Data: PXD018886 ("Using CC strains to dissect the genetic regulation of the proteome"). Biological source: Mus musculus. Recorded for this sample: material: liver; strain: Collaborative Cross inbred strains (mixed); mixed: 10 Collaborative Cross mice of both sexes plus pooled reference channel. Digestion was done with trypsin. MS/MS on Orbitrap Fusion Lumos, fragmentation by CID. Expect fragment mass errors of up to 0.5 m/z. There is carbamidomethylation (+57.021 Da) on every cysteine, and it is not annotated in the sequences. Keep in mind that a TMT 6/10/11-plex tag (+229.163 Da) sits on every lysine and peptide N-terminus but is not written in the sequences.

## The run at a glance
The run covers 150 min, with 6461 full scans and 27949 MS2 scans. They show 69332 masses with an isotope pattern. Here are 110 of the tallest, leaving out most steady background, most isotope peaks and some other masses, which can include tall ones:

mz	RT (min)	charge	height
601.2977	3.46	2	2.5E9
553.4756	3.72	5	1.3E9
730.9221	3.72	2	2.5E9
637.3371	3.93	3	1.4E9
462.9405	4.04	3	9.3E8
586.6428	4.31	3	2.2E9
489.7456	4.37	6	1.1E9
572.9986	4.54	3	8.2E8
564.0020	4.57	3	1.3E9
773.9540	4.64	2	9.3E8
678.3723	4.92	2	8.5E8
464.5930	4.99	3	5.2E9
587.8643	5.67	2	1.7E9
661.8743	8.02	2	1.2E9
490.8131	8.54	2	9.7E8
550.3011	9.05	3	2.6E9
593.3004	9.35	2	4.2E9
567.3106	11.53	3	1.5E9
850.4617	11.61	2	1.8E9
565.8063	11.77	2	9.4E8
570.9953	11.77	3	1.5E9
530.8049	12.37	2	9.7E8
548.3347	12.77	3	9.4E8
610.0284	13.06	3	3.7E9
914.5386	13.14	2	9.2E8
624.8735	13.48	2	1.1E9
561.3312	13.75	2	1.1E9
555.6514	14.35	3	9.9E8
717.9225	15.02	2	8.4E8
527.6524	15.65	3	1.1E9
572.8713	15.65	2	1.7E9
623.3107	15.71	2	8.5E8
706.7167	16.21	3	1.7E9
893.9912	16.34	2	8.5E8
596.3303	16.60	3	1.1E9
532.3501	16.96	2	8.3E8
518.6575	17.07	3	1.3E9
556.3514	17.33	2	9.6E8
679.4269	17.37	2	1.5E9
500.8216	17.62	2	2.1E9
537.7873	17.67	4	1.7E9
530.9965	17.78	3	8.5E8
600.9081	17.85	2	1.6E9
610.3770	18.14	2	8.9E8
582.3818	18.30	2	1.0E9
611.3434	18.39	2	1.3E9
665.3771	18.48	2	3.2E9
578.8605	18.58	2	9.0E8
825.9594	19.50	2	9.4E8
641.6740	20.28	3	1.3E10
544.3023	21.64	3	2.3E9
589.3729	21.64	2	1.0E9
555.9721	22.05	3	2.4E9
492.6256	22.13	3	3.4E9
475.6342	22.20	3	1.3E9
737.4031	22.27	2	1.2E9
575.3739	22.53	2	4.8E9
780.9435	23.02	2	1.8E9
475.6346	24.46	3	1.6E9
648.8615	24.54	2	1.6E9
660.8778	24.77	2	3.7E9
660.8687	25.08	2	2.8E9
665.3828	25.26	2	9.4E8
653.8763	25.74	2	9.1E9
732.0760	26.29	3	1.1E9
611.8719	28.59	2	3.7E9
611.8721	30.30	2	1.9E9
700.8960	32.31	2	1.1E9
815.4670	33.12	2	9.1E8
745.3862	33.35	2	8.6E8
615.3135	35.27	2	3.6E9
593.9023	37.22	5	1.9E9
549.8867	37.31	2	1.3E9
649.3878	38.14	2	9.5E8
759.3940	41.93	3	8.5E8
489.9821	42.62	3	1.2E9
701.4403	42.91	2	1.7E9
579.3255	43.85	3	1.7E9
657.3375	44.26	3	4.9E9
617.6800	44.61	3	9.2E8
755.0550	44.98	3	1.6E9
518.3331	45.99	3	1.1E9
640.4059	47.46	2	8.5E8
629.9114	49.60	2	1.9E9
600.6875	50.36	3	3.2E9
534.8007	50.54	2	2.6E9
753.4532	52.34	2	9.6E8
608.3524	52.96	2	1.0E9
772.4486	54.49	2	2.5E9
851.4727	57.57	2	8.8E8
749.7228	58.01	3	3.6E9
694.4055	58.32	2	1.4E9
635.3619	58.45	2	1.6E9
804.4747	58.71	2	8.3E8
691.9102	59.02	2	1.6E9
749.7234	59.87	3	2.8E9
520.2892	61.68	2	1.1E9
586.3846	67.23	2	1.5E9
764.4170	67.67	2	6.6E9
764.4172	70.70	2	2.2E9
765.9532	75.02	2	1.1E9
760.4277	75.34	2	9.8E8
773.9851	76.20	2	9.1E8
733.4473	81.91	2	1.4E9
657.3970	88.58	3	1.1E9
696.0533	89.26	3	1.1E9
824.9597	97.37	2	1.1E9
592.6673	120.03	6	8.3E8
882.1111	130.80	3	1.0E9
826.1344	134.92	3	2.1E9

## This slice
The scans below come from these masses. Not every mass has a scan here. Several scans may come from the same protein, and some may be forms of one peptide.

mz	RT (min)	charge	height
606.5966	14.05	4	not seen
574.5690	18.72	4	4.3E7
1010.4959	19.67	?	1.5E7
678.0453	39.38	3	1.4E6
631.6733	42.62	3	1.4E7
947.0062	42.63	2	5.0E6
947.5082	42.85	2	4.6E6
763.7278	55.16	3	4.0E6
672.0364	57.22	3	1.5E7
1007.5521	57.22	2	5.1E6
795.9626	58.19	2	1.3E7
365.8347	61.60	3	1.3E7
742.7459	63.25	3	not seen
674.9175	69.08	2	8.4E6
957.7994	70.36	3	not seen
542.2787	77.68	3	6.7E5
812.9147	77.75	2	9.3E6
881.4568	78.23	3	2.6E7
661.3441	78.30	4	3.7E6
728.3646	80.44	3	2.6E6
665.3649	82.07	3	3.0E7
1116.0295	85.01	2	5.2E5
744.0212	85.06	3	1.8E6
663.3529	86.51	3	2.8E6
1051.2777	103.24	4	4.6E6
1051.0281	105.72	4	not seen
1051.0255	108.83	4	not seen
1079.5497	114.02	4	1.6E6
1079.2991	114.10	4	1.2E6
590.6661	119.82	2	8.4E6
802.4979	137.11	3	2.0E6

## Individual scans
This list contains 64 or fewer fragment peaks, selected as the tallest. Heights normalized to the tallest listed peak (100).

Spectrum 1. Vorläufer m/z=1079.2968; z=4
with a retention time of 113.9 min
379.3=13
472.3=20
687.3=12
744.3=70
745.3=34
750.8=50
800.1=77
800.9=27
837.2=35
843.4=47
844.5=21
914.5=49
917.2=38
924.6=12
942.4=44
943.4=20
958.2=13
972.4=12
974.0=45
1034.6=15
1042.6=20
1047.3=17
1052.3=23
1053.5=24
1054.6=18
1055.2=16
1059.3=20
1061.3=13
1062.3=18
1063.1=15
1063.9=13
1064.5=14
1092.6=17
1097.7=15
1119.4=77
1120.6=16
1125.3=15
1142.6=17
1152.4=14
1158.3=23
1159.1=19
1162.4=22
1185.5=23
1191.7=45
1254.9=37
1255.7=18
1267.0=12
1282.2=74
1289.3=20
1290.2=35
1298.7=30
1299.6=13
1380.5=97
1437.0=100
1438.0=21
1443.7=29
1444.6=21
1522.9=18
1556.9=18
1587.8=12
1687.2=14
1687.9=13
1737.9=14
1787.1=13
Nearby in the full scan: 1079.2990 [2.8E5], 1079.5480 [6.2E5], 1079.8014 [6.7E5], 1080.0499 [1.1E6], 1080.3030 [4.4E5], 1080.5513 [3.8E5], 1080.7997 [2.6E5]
Interpretation: LGKPEDCAGIVSFLCSEDASYIN[Deamidated]GETVVVGGGTPSRL
Estimated probability: 0.55
Could also be: none
Fragment ions: y4 = 472.3, y7 = 687.3, y8 = 744.3, y9 = 843.4, y10 = 942.4, y12 = 1142.6, y15 = 1443.7, y16 = 1556.9, y21²⁺ = 1061.3, y23²⁺ = 1185.5, b3²⁺ = 379.3, b10²⁺ = 750.8, b11²⁺ = 800.1, b13²⁺ = 917.2, b14²⁺ = 974.0, b15²⁺ = 1053.5, b19²⁺ = 1254.9, b27²⁺ = 1687.2, b20-H2O²⁺ = 1289.3, y8+i = 745.3, y9+i = 844.5, y10+i = 943.4, y15+i = 1444.6

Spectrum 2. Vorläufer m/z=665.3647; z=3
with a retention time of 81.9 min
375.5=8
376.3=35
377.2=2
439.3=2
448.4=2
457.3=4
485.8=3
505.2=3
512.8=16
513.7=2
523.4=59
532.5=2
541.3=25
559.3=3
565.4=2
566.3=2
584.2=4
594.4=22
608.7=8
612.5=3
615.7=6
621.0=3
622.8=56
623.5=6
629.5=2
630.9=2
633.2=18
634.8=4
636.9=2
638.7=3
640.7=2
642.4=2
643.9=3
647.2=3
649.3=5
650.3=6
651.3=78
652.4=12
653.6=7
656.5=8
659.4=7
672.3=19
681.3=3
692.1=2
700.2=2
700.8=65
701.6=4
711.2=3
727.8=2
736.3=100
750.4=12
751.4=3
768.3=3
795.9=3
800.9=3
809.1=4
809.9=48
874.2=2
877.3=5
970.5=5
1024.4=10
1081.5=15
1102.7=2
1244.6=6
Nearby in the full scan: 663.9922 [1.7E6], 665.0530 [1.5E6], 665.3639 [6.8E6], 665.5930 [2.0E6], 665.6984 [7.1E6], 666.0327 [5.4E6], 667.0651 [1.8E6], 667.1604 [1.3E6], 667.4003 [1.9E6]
Interpretation: SSTQPFFGYVGAFK
Estimated probability: 0.99
Could also be: none
Fragment ions: y1 = 376.3, y2 = 523.4, y3 = 594.4, y4 = 651.3, y5 = 750.4, y5²⁺ = 375.5, y6²⁺ = 457.3, y7 = 970.5, y7²⁺ = 485.8, y8²⁺ = 559.3, y10²⁺ = 681.3, y12²⁺ = 795.9, b3 = 505.2, b7 = 1024.4, b7²⁺ = 512.8, b8 = 1081.5, b8²⁺ = 541.3, b9 = 1244.6, b9²⁺ = 622.8, b10²⁺ = 672.3, b11²⁺ = 700.8, b12²⁺ = 736.3, b13²⁺ = 809.9, b13-H2O²⁺ = 800.9, b4 or y9²⁺ = 633.2, y1+i = 377.2, y4+i = 652.4, y5+i = 751.4

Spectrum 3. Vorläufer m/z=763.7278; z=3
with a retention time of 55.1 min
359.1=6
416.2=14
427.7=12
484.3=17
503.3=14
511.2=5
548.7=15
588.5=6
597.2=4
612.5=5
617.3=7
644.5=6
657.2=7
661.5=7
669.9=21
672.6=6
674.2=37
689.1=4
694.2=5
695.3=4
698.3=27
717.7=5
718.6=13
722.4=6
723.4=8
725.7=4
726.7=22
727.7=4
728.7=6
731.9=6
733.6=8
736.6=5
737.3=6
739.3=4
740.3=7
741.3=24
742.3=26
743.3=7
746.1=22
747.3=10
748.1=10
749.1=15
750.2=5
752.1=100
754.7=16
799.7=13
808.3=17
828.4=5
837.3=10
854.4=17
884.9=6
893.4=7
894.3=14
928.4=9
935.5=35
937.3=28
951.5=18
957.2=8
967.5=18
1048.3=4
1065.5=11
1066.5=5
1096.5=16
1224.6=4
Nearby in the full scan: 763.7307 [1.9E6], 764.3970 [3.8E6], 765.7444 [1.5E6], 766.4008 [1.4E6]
Interpretation: APITELLEQNGGYGNSGPSR
Estimated probability: 0.99
Could also be: none
Fragment ions: y3 = 359.1, y4 = 416.2, y5 = 503.3, y6 = 617.3, y7 = 674.2, y8 = 837.3, y9 = 894.3, y10 = 951.5, y11 = 1065.5, y12²⁺ = 597.2, b3 = 511.2, b5 = 741.3, b6 = 854.4, b6²⁺ = 427.7, b7 = 967.5, b7²⁺ = 484.3, b8 = 1096.5, b8²⁺ = 548.7, b9 = 1224.6, b10²⁺ = 669.9, b11²⁺ = 698.3, b12²⁺ = 726.7, b13²⁺ = 808.3, y7-NH3 = 657.2, y11-NH3 = 1048.3, b15-H2O²⁺ = 884.9, b16-H2O²⁺ = 928.4, b16²⁺ or y18-H2O²⁺ = 937.3, y11+i = 1066.5

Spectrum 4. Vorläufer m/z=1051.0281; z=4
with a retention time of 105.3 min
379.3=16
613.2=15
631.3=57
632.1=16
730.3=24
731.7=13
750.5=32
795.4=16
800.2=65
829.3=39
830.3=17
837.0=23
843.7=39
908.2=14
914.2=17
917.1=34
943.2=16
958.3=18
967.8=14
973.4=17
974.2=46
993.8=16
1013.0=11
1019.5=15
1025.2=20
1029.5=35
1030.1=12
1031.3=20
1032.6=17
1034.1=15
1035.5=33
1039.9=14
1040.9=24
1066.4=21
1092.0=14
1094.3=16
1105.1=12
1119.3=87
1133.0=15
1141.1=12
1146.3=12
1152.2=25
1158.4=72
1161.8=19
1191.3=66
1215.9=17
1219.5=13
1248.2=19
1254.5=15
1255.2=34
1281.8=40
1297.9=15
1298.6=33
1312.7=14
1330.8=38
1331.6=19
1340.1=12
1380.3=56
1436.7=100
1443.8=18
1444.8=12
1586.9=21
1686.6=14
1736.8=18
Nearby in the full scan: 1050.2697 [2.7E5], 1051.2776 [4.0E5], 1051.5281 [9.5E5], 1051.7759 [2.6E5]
Interpretation: LGKPEDCAGIVSFLCSEDASYIN[Deamidated]GETVVVGGGTPSR
Estimated probability: 0.75
Could also be: none
Fragment ions: y7 = 631.3, y8 = 730.3, y9 = 829.3, y11 = 1029.5, y12 = 1158.4, y14 = 1330.8, y15 = 1443.8, y28²⁺ = 1436.7, b3²⁺ = 379.3, b10²⁺ = 750.5, b11²⁺ = 800.2, b12²⁺ = 843.7, b13²⁺ = 917.1, b14²⁺ = 973.4, b17²⁺ = 1161.8, b18²⁺ = 1219.5, b19²⁺ = 1254.5, b20²⁺ = 1298.6, b25²⁺ = 1586.9, b27²⁺ = 1686.6, b28²⁺ = 1736.8, y7-H2O = 613.2, b8-NH3 or y14-H2O = 1312.7, y7+i = 632.1, y9+i = 830.3, y14+i = 1331.6, y15+i = 1444.8

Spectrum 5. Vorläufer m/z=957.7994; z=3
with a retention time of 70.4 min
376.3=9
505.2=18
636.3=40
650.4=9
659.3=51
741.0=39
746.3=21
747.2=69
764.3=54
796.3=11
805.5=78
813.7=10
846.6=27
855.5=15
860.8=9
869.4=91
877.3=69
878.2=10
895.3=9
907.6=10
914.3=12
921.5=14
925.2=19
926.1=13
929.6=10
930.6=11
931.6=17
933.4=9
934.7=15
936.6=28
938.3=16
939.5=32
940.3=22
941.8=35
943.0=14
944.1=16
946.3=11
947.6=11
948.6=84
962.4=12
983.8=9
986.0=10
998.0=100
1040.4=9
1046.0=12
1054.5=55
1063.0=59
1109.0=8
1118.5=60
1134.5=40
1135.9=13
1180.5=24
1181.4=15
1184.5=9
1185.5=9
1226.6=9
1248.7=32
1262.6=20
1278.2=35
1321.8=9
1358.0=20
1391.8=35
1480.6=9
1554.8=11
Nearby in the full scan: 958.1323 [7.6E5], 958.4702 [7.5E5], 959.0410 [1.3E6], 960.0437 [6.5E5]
Interpretation: SPMSDFGTQHYEQWAIQMEK
Estimated probability: 0.99
Could also be: none
Fragment ions: y1 = 376.3, y2 = 505.2, y3 = 636.3, y4 = 764.3, y5 = 877.3, y6 = 948.6, y7 = 1134.5, y8 = 1262.6, y9 = 1391.8, y10 = 1554.8, y15²⁺ = 1063.0, y19²⁺ = 1278.2, b5 = 747.2, b9 = 1180.5, b10²⁺ = 659.3, b11 = 1480.6, b11²⁺ = 741.0, b12²⁺ = 805.5, b13²⁺ = 869.4, b14²⁺ = 962.4, b15²⁺ = 998.0, b16²⁺ = 1054.5, b17²⁺ = 1118.5, b19²⁺ = 1248.7, y4-H2O = 746.3, y6-H2O = 930.6, b7-H2O = 933.4, b10-H2O²⁺ = 650.4, b12-H2O²⁺ = 796.3, y5+i = 878.2, b9+i = 1181.4

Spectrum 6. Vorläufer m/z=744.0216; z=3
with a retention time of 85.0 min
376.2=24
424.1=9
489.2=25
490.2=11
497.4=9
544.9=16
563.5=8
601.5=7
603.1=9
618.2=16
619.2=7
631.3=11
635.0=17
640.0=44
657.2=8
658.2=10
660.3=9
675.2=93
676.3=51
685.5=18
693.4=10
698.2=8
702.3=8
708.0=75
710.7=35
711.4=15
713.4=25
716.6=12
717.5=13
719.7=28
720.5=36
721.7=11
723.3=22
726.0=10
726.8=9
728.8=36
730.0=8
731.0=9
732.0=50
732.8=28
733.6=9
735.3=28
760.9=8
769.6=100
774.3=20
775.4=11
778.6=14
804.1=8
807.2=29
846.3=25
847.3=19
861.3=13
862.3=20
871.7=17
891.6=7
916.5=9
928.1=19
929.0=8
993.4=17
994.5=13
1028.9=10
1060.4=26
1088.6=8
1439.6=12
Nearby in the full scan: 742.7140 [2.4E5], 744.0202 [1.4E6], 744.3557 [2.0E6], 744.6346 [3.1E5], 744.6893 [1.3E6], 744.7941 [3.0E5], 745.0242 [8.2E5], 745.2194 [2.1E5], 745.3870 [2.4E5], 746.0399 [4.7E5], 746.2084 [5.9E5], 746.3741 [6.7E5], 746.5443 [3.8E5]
Interpretation: MEIGWFDCTSVGELNSR
Estimated probability: 0.99
Could also be: none
Fragment ions: y3 = 376.2, y4 = 489.2, y5 = 618.2, y6 = 675.2, y7 = 774.3, y8 = 861.3, b3 = 603.1, b4 = 660.3, b5 = 846.3, b6 = 993.4, b8²⁺ = 635.0, b9²⁺ = 685.5, b10²⁺ = 728.8, b11²⁺ = 778.6, b14²⁺ = 928.1, b16²⁺ = 1028.9, y6-H2O = 657.2, y6-NH3 = 658.2, b10-H2O²⁺ = 719.7, b11-H2O²⁺ = 769.6, y6+i = 676.3, y7+i = 775.4

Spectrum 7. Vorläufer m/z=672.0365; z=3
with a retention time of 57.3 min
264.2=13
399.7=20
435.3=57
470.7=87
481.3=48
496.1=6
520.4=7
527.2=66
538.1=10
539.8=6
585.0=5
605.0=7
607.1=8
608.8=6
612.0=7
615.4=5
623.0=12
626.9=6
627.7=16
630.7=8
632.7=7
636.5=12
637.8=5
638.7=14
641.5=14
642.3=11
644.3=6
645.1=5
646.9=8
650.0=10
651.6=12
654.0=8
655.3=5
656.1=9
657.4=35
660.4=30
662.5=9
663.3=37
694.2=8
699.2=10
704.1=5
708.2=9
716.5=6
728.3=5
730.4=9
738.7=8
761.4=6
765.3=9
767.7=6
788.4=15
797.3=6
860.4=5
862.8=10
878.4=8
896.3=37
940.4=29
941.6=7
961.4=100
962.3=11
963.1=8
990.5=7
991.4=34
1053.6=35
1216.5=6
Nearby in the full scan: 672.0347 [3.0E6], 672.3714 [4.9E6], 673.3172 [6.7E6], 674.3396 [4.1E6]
Interpretation: INQNVAALPVASSVMDR
Estimated probability: 0.99
Could also be: none
Fragment ions: y5 = 607.1, y6 = 694.2, y7 = 765.3, y9 = 961.4, y9²⁺ = 481.3, y10²⁺ = 538.1, y12 = 1216.5, y12²⁺ = 608.8, b4 = 699.2, b5²⁺ = 399.7, b6²⁺ = 435.3, b7 = 940.4, b7²⁺ = 470.7, b8 = 1053.6, b8²⁺ = 527.2, b15²⁺ = 862.8, b14-H2O²⁺ = 788.4, b7+i = 941.6, y9+i = 962.3

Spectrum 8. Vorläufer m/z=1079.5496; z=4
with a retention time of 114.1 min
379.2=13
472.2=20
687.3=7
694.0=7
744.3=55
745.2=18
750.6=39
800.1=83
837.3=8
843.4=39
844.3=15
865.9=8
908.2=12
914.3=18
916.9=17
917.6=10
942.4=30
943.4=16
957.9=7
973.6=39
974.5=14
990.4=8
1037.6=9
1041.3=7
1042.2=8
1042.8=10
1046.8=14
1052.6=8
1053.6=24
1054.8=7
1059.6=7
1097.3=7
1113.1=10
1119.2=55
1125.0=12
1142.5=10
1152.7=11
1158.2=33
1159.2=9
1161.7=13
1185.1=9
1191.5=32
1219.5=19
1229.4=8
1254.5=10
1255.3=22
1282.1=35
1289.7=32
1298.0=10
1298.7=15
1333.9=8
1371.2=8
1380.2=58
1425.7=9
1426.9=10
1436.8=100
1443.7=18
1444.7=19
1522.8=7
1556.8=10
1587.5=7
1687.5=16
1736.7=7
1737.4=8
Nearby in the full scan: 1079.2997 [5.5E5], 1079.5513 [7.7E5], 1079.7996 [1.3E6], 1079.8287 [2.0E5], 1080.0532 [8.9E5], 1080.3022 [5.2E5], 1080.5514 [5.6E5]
Interpretation: LGKPEDCAGIVSFLCSEDASYIN[Deamidated]GETVVVGGGTPSRL selected as M+1
Estimated probability: 0.90
Could also be: none
Fragment ions: y4 = 472.2, y7 = 687.3, y8 = 744.3, y9 = 843.4, y10 = 942.4, y12 = 1142.5, y15 = 1443.7, y16 = 1556.8, y23²⁺ = 1185.1, b3²⁺ = 379.2, b9²⁺ = 694.0, b10²⁺ = 750.6, b11²⁺ = 800.1, b13²⁺ = 916.9, b14²⁺ = 973.6, b15²⁺ = 1053.6, b16²⁺ = 1097.3, b17²⁺ = 1161.7, b18²⁺ = 1219.5, b19²⁺ = 1254.5, b20²⁺ = 1298.0, b28²⁺ = 1736.7, y15-H2O = 1425.7, y21-H2O²⁺ = 1052.6, y8+i = 745.2, y9+i = 844.3, y10+i = 943.4, y15+i = 1444.7

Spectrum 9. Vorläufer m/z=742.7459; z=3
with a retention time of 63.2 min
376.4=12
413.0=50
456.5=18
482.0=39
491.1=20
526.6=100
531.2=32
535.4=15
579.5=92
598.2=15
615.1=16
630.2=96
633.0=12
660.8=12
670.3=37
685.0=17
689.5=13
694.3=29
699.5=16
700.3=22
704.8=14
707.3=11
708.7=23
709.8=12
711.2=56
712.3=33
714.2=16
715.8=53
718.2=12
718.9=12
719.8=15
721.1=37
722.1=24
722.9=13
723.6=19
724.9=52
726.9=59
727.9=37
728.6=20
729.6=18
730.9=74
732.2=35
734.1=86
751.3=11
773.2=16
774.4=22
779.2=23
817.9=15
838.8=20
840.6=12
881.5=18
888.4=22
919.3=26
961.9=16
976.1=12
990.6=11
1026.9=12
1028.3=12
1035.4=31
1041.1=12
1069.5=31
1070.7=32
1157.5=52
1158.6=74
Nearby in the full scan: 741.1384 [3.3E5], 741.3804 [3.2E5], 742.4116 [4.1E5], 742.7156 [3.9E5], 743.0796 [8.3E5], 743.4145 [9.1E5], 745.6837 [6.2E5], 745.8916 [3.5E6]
Interpretation: ASPLLLSSAPATDPTDAITR
Estimated probability: 0.90
Could also be: none
Fragment ions: y7 = 773.2, y8 = 888.4, y10²⁺ = 531.2, y11 = 1157.5, y11²⁺ = 579.5, y12²⁺ = 615.1, b4 = 598.2, b5 = 711.2, b9 = 1069.5, b12²⁺ = 670.3, b17²⁺ = 919.3, b18²⁺ = 976.1, b5+i = 712.3

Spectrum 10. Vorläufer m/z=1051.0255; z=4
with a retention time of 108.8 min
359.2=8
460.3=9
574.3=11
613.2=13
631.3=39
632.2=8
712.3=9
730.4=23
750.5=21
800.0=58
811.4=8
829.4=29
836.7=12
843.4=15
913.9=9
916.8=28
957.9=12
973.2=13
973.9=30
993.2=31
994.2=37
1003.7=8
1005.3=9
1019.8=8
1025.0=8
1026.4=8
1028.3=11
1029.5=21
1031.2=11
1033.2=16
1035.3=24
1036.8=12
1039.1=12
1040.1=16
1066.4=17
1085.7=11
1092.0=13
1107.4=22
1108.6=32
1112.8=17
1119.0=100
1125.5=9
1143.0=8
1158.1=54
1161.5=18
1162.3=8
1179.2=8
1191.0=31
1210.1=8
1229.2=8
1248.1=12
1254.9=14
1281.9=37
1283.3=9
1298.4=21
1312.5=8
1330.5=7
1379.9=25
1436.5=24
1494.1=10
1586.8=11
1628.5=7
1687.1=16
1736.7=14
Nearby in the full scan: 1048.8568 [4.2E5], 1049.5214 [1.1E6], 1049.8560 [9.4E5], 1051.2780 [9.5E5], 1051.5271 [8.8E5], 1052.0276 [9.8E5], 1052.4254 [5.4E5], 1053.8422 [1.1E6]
Interpretation: LGKPEDCAGIVSFLCSEDASYIN[Deamidated]GETVVVGGGTPSR
Estimated probability: 0.90
Could also be: none
Fragment ions: y3 = 359.2, y4 = 460.3, y6 = 574.3, y7 = 631.3, y8 = 730.4, y9 = 829.4, y11 = 1029.5, y14 = 1330.5, y20²⁺ = 1005.3, b10²⁺ = 750.5, b11²⁺ = 800.0, b12²⁺ = 843.4, b13²⁺ = 916.8, b14²⁺ = 973.9, b17²⁺ = 1161.5, b19²⁺ = 1254.9, b20²⁺ = 1298.4, b21²⁺ = 1379.9, b23²⁺ = 1494.1, b25²⁺ = 1586.8, b27²⁺ = 1687.1, b28²⁺ = 1736.7, y7-H2O = 613.2, y8-H2O = 712.3, y9-H2O = 811.4, b18-H2O²⁺ = 1210.1, b26-H2O²⁺ = 1628.5, b22²⁺ or y28²⁺ = 1436.5, y7+i = 632.2

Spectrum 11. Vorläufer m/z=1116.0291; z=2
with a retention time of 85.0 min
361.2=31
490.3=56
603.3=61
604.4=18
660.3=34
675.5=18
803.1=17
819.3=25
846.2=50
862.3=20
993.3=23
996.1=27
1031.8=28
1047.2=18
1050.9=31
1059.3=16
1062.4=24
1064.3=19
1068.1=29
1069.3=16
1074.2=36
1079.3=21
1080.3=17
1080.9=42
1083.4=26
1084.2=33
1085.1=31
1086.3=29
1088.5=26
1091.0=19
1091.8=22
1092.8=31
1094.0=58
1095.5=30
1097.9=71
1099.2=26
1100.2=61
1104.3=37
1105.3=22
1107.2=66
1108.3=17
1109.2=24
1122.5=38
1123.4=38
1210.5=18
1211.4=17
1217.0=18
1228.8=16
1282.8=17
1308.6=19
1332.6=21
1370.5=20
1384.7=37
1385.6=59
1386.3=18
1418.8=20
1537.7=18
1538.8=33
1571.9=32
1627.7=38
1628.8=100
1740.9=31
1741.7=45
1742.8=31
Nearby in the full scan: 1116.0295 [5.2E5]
Interpretation: MEIGWFDCTSVGELNSR selected as M+1
Estimated probability: 0.99
Could also be: none
Fragment ions: y6 = 675.5, y10 = 1122.5, y12 = 1384.7, y14 = 1627.7, y15 = 1740.9, b1 = 361.2, b2 = 490.3, b3 = 603.3, b4 = 660.3, b13 = 1741.7, b11-H2O = 1537.7, b3+i = 604.4, b13+i = 1742.8

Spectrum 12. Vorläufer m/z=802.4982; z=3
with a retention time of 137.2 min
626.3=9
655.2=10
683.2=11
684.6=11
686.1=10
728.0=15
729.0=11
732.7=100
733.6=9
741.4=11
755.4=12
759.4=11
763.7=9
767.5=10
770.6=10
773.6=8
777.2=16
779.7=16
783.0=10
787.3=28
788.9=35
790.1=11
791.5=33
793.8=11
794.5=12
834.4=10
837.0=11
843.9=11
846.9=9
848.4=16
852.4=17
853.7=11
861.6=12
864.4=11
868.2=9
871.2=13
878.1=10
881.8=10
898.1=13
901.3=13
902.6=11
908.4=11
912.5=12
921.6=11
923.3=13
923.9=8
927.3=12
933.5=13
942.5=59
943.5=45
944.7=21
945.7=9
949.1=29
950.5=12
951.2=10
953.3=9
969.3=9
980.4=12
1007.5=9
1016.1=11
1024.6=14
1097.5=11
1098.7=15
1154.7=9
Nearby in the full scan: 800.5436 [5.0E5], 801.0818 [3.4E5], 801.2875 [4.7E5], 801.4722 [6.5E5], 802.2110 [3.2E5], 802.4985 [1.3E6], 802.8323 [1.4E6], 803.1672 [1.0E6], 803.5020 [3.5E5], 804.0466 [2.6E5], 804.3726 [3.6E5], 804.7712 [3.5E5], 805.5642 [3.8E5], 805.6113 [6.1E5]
Interpretation: LLVELNSVGPLVPGDLIAK
Estimated probability: 0.90
Could also be: none
Fragment ions: y7 = 942.5, y15²⁺ = 861.6, b8 = 1097.5, b12²⁺ = 732.7, b10²⁺ or y10²⁺ = 626.3, y9 or b9 = 1154.7, y7+i = 943.5

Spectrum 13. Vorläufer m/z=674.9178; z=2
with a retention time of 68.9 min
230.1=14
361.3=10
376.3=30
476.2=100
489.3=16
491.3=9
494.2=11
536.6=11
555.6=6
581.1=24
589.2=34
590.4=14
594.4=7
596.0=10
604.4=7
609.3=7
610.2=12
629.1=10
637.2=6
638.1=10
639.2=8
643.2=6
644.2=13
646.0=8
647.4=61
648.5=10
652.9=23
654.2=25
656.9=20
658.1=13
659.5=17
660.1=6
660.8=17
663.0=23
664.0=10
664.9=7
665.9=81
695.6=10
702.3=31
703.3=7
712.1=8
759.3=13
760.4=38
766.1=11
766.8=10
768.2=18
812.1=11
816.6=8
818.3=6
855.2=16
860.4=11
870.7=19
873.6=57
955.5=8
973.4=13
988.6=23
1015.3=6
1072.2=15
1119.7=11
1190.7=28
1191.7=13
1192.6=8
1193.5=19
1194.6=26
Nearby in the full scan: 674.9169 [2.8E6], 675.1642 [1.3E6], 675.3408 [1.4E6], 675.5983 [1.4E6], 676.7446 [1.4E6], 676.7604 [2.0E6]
Interpretation: MDILGTLK
Estimated probability: 0.99
Could also be: none
Fragment ions: y1 = 376.3, y2 = 489.3, y3 = 590.4, y4 = 647.4, y5 = 760.4, y6 = 873.6, y7 = 988.6, b1 = 361.3, b2 = 476.2, b3 = 589.2, b4 = 702.3, b5 = 759.3, b6 = 860.4, b7 = 973.4, b7-H2O = 955.5, p-H2O²⁺ = 665.9, y4+i = 648.5, b4+i = 703.3

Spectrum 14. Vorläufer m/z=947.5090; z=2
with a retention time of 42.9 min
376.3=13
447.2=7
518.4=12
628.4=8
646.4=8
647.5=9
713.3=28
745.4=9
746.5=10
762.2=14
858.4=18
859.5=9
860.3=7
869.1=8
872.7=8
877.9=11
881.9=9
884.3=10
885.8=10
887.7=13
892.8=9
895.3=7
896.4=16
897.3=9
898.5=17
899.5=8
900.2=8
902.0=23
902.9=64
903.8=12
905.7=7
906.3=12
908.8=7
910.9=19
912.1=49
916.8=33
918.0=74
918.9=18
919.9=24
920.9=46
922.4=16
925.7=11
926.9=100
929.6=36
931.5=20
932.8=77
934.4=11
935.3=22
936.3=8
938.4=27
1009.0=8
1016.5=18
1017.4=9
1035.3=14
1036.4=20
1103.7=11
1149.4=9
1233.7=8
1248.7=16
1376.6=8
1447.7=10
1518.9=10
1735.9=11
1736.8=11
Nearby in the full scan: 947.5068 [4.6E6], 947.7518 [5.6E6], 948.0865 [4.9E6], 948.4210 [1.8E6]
Interpretation: EEATMEDIVQAAK selected as M+1
Estimated probability: 0.80
Could also be: none
Fragment ions: y1 = 376.3, y2 = 447.2, y3 = 518.4, y4 = 646.4, y5 = 745.4, y6 = 858.4, y9 = 1233.7, b7 = 1035.3, y4-H2O = 628.4, y6+i = 859.5

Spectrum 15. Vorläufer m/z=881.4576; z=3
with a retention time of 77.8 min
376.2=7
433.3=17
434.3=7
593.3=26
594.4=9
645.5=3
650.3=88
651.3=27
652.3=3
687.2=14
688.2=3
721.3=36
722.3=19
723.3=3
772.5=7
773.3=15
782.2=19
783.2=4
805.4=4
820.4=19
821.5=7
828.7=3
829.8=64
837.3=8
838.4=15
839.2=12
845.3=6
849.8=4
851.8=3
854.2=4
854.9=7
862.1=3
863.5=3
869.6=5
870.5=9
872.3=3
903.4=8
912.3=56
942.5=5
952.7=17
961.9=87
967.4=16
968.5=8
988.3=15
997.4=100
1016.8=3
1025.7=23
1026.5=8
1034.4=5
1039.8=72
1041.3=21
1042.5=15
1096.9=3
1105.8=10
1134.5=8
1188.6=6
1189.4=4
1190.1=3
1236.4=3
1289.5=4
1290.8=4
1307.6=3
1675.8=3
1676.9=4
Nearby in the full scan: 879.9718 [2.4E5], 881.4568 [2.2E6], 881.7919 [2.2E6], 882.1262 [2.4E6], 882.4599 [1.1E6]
Interpretation: PGSSEPSAVFTGDTLFVAGCGK
Estimated probability: 0.99
Could also be: none
Fragment ions: y1 = 376.2, y2 = 433.3, y3 = 593.3, y4 = 650.3, y5 = 721.3, y6 = 820.4, y7 = 967.4, b5 = 687.2, b8 = 942.5, b10 = 1188.6, b11 = 1289.5, b11²⁺ = 645.5, b14²⁺ = 782.2, b15 = 1675.8, b15²⁺ = 838.4, b16²⁺ = 912.3, b17²⁺ = 961.9, b18²⁺ = 997.4, b19²⁺ = 1025.7, b20²⁺ = 1105.8, b21²⁺ = 1134.5, b17-H2O²⁺ = 952.7, b14-H2O²⁺ or b14-NH3²⁺ = 773.3, b18-H2O²⁺ or b18-NH3²⁺ = 988.3, y2+i = 434.3, y3+i = 594.4, y4+i = 651.3, b5+i = 688.2, y5+i = 722.3, y6+i = 821.5, y7+i = 968.5, b10+i = 1189.4, b15+i = 1676.9

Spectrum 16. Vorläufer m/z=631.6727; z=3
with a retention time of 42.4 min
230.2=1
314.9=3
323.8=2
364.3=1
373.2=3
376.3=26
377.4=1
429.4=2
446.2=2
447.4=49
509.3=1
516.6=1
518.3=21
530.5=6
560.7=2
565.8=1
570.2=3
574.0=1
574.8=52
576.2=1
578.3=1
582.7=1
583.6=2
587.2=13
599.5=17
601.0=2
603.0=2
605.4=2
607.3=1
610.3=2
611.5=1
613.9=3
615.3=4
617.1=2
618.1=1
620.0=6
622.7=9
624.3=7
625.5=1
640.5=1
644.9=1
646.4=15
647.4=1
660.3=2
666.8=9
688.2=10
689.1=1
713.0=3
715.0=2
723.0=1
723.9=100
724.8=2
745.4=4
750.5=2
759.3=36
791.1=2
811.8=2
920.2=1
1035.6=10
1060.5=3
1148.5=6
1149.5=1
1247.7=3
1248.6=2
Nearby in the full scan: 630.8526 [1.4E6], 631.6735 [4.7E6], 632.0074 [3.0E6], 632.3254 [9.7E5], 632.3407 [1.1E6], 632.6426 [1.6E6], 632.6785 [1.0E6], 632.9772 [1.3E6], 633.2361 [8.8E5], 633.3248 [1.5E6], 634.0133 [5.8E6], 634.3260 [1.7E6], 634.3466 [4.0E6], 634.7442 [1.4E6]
Interpretation: EEATMEDIVQAAK
Estimated probability: 0.99
Could also be: none
Fragment ions: y1 = 376.3, y2 = 447.4, y3 = 518.3, y4 = 646.4, y4²⁺ = 323.8, y5 = 745.4, y5²⁺ = 373.2, b4 = 660.3, b7 = 1035.6, b8 = 1148.5, b8²⁺ = 574.8, b9 = 1247.7, b9²⁺ = 624.3, b10²⁺ = 688.2, b11²⁺ = 723.9, b12²⁺ = 759.3, b9-H2O²⁺ = 615.3, b11-H2O²⁺ = 715.0, y1+i = 377.4, y4+i = 647.4, b8+i = 1149.5, b9+i = 1248.6

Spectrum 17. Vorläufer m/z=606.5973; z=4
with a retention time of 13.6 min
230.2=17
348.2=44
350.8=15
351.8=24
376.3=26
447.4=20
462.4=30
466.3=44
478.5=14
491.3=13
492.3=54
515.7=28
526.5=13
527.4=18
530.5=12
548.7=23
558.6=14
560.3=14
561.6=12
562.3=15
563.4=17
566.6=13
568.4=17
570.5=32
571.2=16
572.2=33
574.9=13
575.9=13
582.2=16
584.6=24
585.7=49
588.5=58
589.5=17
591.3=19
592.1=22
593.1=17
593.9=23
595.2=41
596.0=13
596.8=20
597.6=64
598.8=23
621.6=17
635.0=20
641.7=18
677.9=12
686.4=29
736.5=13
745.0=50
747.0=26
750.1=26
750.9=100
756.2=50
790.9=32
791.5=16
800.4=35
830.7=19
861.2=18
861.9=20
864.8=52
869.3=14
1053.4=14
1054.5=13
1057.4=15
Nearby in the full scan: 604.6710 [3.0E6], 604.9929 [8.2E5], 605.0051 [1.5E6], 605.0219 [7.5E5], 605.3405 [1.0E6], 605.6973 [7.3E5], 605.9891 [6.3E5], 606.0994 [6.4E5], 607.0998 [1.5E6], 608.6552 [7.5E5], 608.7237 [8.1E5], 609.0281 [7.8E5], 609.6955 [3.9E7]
Interpretation: KDNDVLVEEVEPAPVRR
Estimated probability: 0.99
Could also be: none
Fragment ions: y4 = 527.4, y6²⁺ = 348.2, y8²⁺ = 462.4, y10²⁺ = 591.3, y13²⁺ = 747.0, y15²⁺ = 861.9, y15³⁺ = 574.9, b4²⁺ = 466.3, b6²⁺ = 572.2, b8²⁺ = 686.4, b9²⁺ = 750.9, b10²⁺ = 800.4, b11²⁺ = 864.8, b2²⁺ or y9³⁺ = 351.8

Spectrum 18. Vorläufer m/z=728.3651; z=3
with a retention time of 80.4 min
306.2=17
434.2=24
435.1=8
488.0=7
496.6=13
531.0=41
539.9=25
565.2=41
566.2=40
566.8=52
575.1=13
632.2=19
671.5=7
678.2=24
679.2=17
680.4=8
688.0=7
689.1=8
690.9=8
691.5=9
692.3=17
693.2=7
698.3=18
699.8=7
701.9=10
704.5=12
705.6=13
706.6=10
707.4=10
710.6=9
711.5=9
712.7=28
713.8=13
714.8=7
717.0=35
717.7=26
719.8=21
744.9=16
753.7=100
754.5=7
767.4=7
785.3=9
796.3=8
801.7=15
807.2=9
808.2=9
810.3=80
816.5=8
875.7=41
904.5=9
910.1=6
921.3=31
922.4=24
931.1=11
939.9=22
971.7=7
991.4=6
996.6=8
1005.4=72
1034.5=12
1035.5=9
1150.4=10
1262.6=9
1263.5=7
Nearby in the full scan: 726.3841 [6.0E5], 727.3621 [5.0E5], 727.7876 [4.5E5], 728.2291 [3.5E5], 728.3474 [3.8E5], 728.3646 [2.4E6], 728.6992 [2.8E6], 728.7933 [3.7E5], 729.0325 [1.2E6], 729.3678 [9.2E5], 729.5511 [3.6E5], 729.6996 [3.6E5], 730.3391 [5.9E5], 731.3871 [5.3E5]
Interpretation: AYNIGDQSAINELMQMR
Estimated probability: 0.90
Could also be: none
Fragment ions: y2 = 306.2, y3 = 434.2, y4 = 565.2, y5 = 678.2, y6 = 807.2, y7 = 921.3, y8 = 1034.5, b7 = 991.4, b8²⁺ = 539.9, b9²⁺ = 575.1, b10 = 1262.6, b11²⁺ = 689.1, b12²⁺ = 753.7, b13²⁺ = 810.3, b14²⁺ = 875.7, b15²⁺ = 939.9, b16²⁺ = 1005.4, b8-H2O²⁺ = 531.0, y3+i = 435.1, y8+i = 1035.5, b10+i = 1263.5

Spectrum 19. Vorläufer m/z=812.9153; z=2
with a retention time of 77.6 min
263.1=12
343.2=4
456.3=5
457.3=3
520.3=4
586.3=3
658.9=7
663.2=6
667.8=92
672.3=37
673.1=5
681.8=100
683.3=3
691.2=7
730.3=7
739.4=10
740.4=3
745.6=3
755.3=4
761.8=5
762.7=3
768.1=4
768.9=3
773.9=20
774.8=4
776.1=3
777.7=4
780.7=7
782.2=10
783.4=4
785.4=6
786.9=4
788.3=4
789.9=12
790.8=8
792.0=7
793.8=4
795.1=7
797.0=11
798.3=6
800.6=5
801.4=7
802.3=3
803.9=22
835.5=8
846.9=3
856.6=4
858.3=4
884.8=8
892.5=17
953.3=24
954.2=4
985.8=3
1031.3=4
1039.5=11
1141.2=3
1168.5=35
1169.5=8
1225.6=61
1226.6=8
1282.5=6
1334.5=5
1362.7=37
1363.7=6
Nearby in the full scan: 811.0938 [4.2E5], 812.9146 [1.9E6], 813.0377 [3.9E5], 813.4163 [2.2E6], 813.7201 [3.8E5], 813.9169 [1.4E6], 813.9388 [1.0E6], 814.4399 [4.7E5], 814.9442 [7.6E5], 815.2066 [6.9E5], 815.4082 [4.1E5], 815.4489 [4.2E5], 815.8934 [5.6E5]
Interpretation: ILTDYGFEGHPF
Estimated probability: 0.99
Could also be: none
Fragment ions: y2 = 263.1, y5 = 586.3, y8 = 953.3, y10 = 1169.5, y11 = 1282.5, b1 = 343.2, b2 = 456.3, b4 = 672.3, b5 = 835.5, b6 = 892.5, b7 = 1039.5, b8 = 1168.5, b9 = 1225.6, b10 = 1362.7, b10²⁺ = 681.8, p-H2O²⁺ = 803.9, y8+i = 954.2, b9+i = 1226.6, b10+i = 1363.7

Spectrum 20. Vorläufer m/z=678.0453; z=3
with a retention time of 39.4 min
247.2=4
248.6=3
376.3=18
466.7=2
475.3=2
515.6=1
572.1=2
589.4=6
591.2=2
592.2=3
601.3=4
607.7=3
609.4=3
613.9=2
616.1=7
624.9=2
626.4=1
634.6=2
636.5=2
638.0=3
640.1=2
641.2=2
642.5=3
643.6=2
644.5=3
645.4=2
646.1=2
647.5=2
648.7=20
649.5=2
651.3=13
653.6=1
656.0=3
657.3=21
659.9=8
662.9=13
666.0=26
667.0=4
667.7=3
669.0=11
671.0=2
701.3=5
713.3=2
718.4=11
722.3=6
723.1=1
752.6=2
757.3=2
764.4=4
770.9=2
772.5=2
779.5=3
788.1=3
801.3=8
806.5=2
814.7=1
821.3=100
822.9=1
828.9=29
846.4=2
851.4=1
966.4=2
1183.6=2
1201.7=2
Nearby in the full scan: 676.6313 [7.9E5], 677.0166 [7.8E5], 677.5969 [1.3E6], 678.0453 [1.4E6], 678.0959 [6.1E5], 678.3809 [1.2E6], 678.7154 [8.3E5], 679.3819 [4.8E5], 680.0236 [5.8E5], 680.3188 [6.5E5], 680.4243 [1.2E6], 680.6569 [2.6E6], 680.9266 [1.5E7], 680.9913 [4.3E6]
Interpretation: TLEVEPSDTIENVK
Estimated probability: 0.90
Could also be: none
Fragment ions: y1 = 376.3, y2 = 475.3, y3 = 589.4, y4 = 718.4, b5 = 801.3, b9²⁺ = 601.3, b12²⁺ = 779.5, b13²⁺ = 828.9, y4-NH3 = 701.3, b9-H2O = 1183.6, b10-H2O²⁺ = 648.7

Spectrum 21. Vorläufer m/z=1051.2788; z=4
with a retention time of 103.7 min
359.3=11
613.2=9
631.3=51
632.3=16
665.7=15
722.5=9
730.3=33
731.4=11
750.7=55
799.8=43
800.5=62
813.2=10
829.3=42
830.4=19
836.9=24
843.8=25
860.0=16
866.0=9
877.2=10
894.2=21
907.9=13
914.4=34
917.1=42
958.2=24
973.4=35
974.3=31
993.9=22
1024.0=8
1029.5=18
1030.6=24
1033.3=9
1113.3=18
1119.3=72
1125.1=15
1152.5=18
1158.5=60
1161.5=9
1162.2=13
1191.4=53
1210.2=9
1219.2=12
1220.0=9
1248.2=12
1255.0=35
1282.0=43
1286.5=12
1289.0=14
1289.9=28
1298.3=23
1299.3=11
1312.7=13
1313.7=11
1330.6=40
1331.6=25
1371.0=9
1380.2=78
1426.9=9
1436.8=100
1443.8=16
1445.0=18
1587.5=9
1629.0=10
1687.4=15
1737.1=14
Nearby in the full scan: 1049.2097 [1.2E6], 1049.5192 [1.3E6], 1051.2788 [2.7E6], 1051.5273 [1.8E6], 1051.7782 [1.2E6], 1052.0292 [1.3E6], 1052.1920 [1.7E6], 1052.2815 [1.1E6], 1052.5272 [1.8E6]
Interpretation: LGKPEDCAGIVSFLCSEDASYIN[Deamidated]GETVVVGGGTPSR selected as M+1
Estimated probability: 0.90
Could also be: none
Fragment ions: y3 = 359.3, y7 = 631.3, y8 = 730.3, y9 = 829.3, y11 = 1029.5, y12 = 1158.5, y14 = 1330.6, y15 = 1443.8, y15²⁺ = 722.5, y28²⁺ = 1436.8, b10²⁺ = 750.7, b11²⁺ = 799.8, b13²⁺ = 917.1, b14²⁺ = 973.4, b17²⁺ = 1161.5, b18²⁺ = 1219.2, b19²⁺ = 1255.0, b20²⁺ = 1298.3, y7-H2O = 613.2, b18-H2O²⁺ = 1210.2, y14²⁺ or b8²⁺ = 665.7, b8-NH3 or y14-H2O = 1312.7, y7+i = 632.3, y8+i = 731.4, y9+i = 830.4, y14+i = 1331.6

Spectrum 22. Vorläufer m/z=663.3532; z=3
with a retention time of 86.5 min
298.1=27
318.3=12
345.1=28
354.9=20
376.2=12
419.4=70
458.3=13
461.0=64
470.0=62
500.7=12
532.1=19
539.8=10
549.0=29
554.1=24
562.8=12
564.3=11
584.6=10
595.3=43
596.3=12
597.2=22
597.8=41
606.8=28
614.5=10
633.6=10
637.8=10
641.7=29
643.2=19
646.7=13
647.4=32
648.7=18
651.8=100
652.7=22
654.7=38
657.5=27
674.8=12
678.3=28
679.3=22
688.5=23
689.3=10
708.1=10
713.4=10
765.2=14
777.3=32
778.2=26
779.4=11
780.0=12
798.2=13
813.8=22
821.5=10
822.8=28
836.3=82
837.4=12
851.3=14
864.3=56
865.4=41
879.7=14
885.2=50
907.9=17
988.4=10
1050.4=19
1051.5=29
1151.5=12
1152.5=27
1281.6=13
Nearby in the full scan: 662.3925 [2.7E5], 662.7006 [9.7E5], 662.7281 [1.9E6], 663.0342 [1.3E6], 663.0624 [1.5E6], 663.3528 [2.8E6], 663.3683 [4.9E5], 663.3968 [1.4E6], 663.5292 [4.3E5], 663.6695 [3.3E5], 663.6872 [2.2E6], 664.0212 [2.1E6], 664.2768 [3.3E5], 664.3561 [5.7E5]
Interpretation: DIHLETWSVNEFLR
Estimated probability: 0.99
Could also be: none
Fragment ions: y4 = 564.3, y5 = 678.3, y7 = 864.3, y8 = 1050.4, y9 = 1151.5, b1 = 345.1, b2 = 458.3, b3 = 595.3, b3²⁺ = 298.1, b4²⁺ = 354.9, b5²⁺ = 419.4, b6²⁺ = 470.0, b7²⁺ = 562.8, b8²⁺ = 606.8, b13²⁺ = 907.9, y6 or b11²⁺ = 777.3, p-H2O³⁺ = 657.5, b3+i = 596.3

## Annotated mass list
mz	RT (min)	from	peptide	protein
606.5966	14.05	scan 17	KDNDVLVEEVEPAPVRR	Abcb11
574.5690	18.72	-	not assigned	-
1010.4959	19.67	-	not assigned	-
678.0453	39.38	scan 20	TLEVEPSDTIENVK	Rps27a (or a close relative)
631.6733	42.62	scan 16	EEATMEDIVQAAK	Abcb11
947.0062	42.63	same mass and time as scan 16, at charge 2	EEATMEDIVQAAK	Abcb11
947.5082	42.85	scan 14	EEATMEDIVQAAK selected as M+1 (uncertain)	Abcb11, if the peptide is right
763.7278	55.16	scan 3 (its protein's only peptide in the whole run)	APITELLEQNGGYGNSGPSR	Gak (rests on one peptide)
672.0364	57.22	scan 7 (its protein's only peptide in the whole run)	INQNVAALPVASSVMDR	Birc6 (rests on one peptide)
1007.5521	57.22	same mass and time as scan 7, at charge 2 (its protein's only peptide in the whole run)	INQNVAALPVASSVMDR	Birc6 (rests on one peptide)
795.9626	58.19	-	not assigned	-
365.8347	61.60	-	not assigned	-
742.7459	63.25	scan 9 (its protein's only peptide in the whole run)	ASPLLLSSAPATDPTDAITR	Lrch3 (rests on one peptide)
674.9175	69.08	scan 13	MDILGTLK	Pald1
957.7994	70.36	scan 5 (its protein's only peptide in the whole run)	SPMSDFGTQHYEQWAIQMEK	Ifih1 (rests on one peptide)
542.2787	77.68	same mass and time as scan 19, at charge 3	ILTDYGFEGHPF	Ndufs3
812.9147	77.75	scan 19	ILTDYGFEGHPF	Ndufs3
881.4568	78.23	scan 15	PGSSEPSAVFTGDTLFVAGCGK	Hagh
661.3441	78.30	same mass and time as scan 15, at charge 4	PGSSEPSAVFTGDTLFVAGCGK	Hagh
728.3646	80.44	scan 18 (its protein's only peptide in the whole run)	AYNIGDQSAINELMQMR	Srp68 (rests on one peptide)
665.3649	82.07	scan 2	SSTQPFFGYVGAFK	Tf
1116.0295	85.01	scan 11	MEIGWFDCTSVGELNSR selected as M+1	Abcb11
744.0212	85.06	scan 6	MEIGWFDCTSVGELNSR	Abcb11
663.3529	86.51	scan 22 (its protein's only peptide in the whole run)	DIHLETWSVNEFLR	Atg2a (rests on one peptide)
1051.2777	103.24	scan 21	LGKPEDCAGIVSFLCSEDASYIN[Deamidated]GETVVVGGGTPSR selected as M+1	Dhrs4
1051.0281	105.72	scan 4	LGKPEDCAGIVSFLCSEDASYIN[Deamidated]GETVVVGGGTPSR (uncertain)	Dhrs4, if the peptide is right
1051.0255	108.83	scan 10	LGKPEDCAGIVSFLCSEDASYIN[Deamidated]GETVVVGGGTPSR	Dhrs4
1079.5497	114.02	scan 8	LGKPEDCAGIVSFLCSEDASYIN[Deamidated]GETVVVGGGTPSRL selected as M+1	Dhrs4
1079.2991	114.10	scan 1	LGKPEDCAGIVSFLCSEDASYIN[Deamidated]GETVVVGGGTPSRL (uncertain)	Dhrs4, if the peptide is right
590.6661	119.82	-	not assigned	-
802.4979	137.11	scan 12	LLVELNSVGPLVPGDLIAK	Pald1

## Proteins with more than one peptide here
- Scans 6, 11, 16 and 17: 3 peptides of Bile salt export pump (Abcb11, Q9QY30). These scans cover residues 185-201, 521-533 and 727-743 of its 1321 residues. Scan 14 may belong here too.
- Scans 8, 10 and 21: 2 peptides of Dehydrogenase/reductase SDR family member 4 (Dhrs4, Q99LB2). These scans cover residues 243-279 of its 279 residues. Scans 1 and 4 may belong here too.
- Scans 12 and 13: 2 peptides of Paladin (Pald1, P70261). These scans cover residues 112-119 and 466-484 of its 859 residues.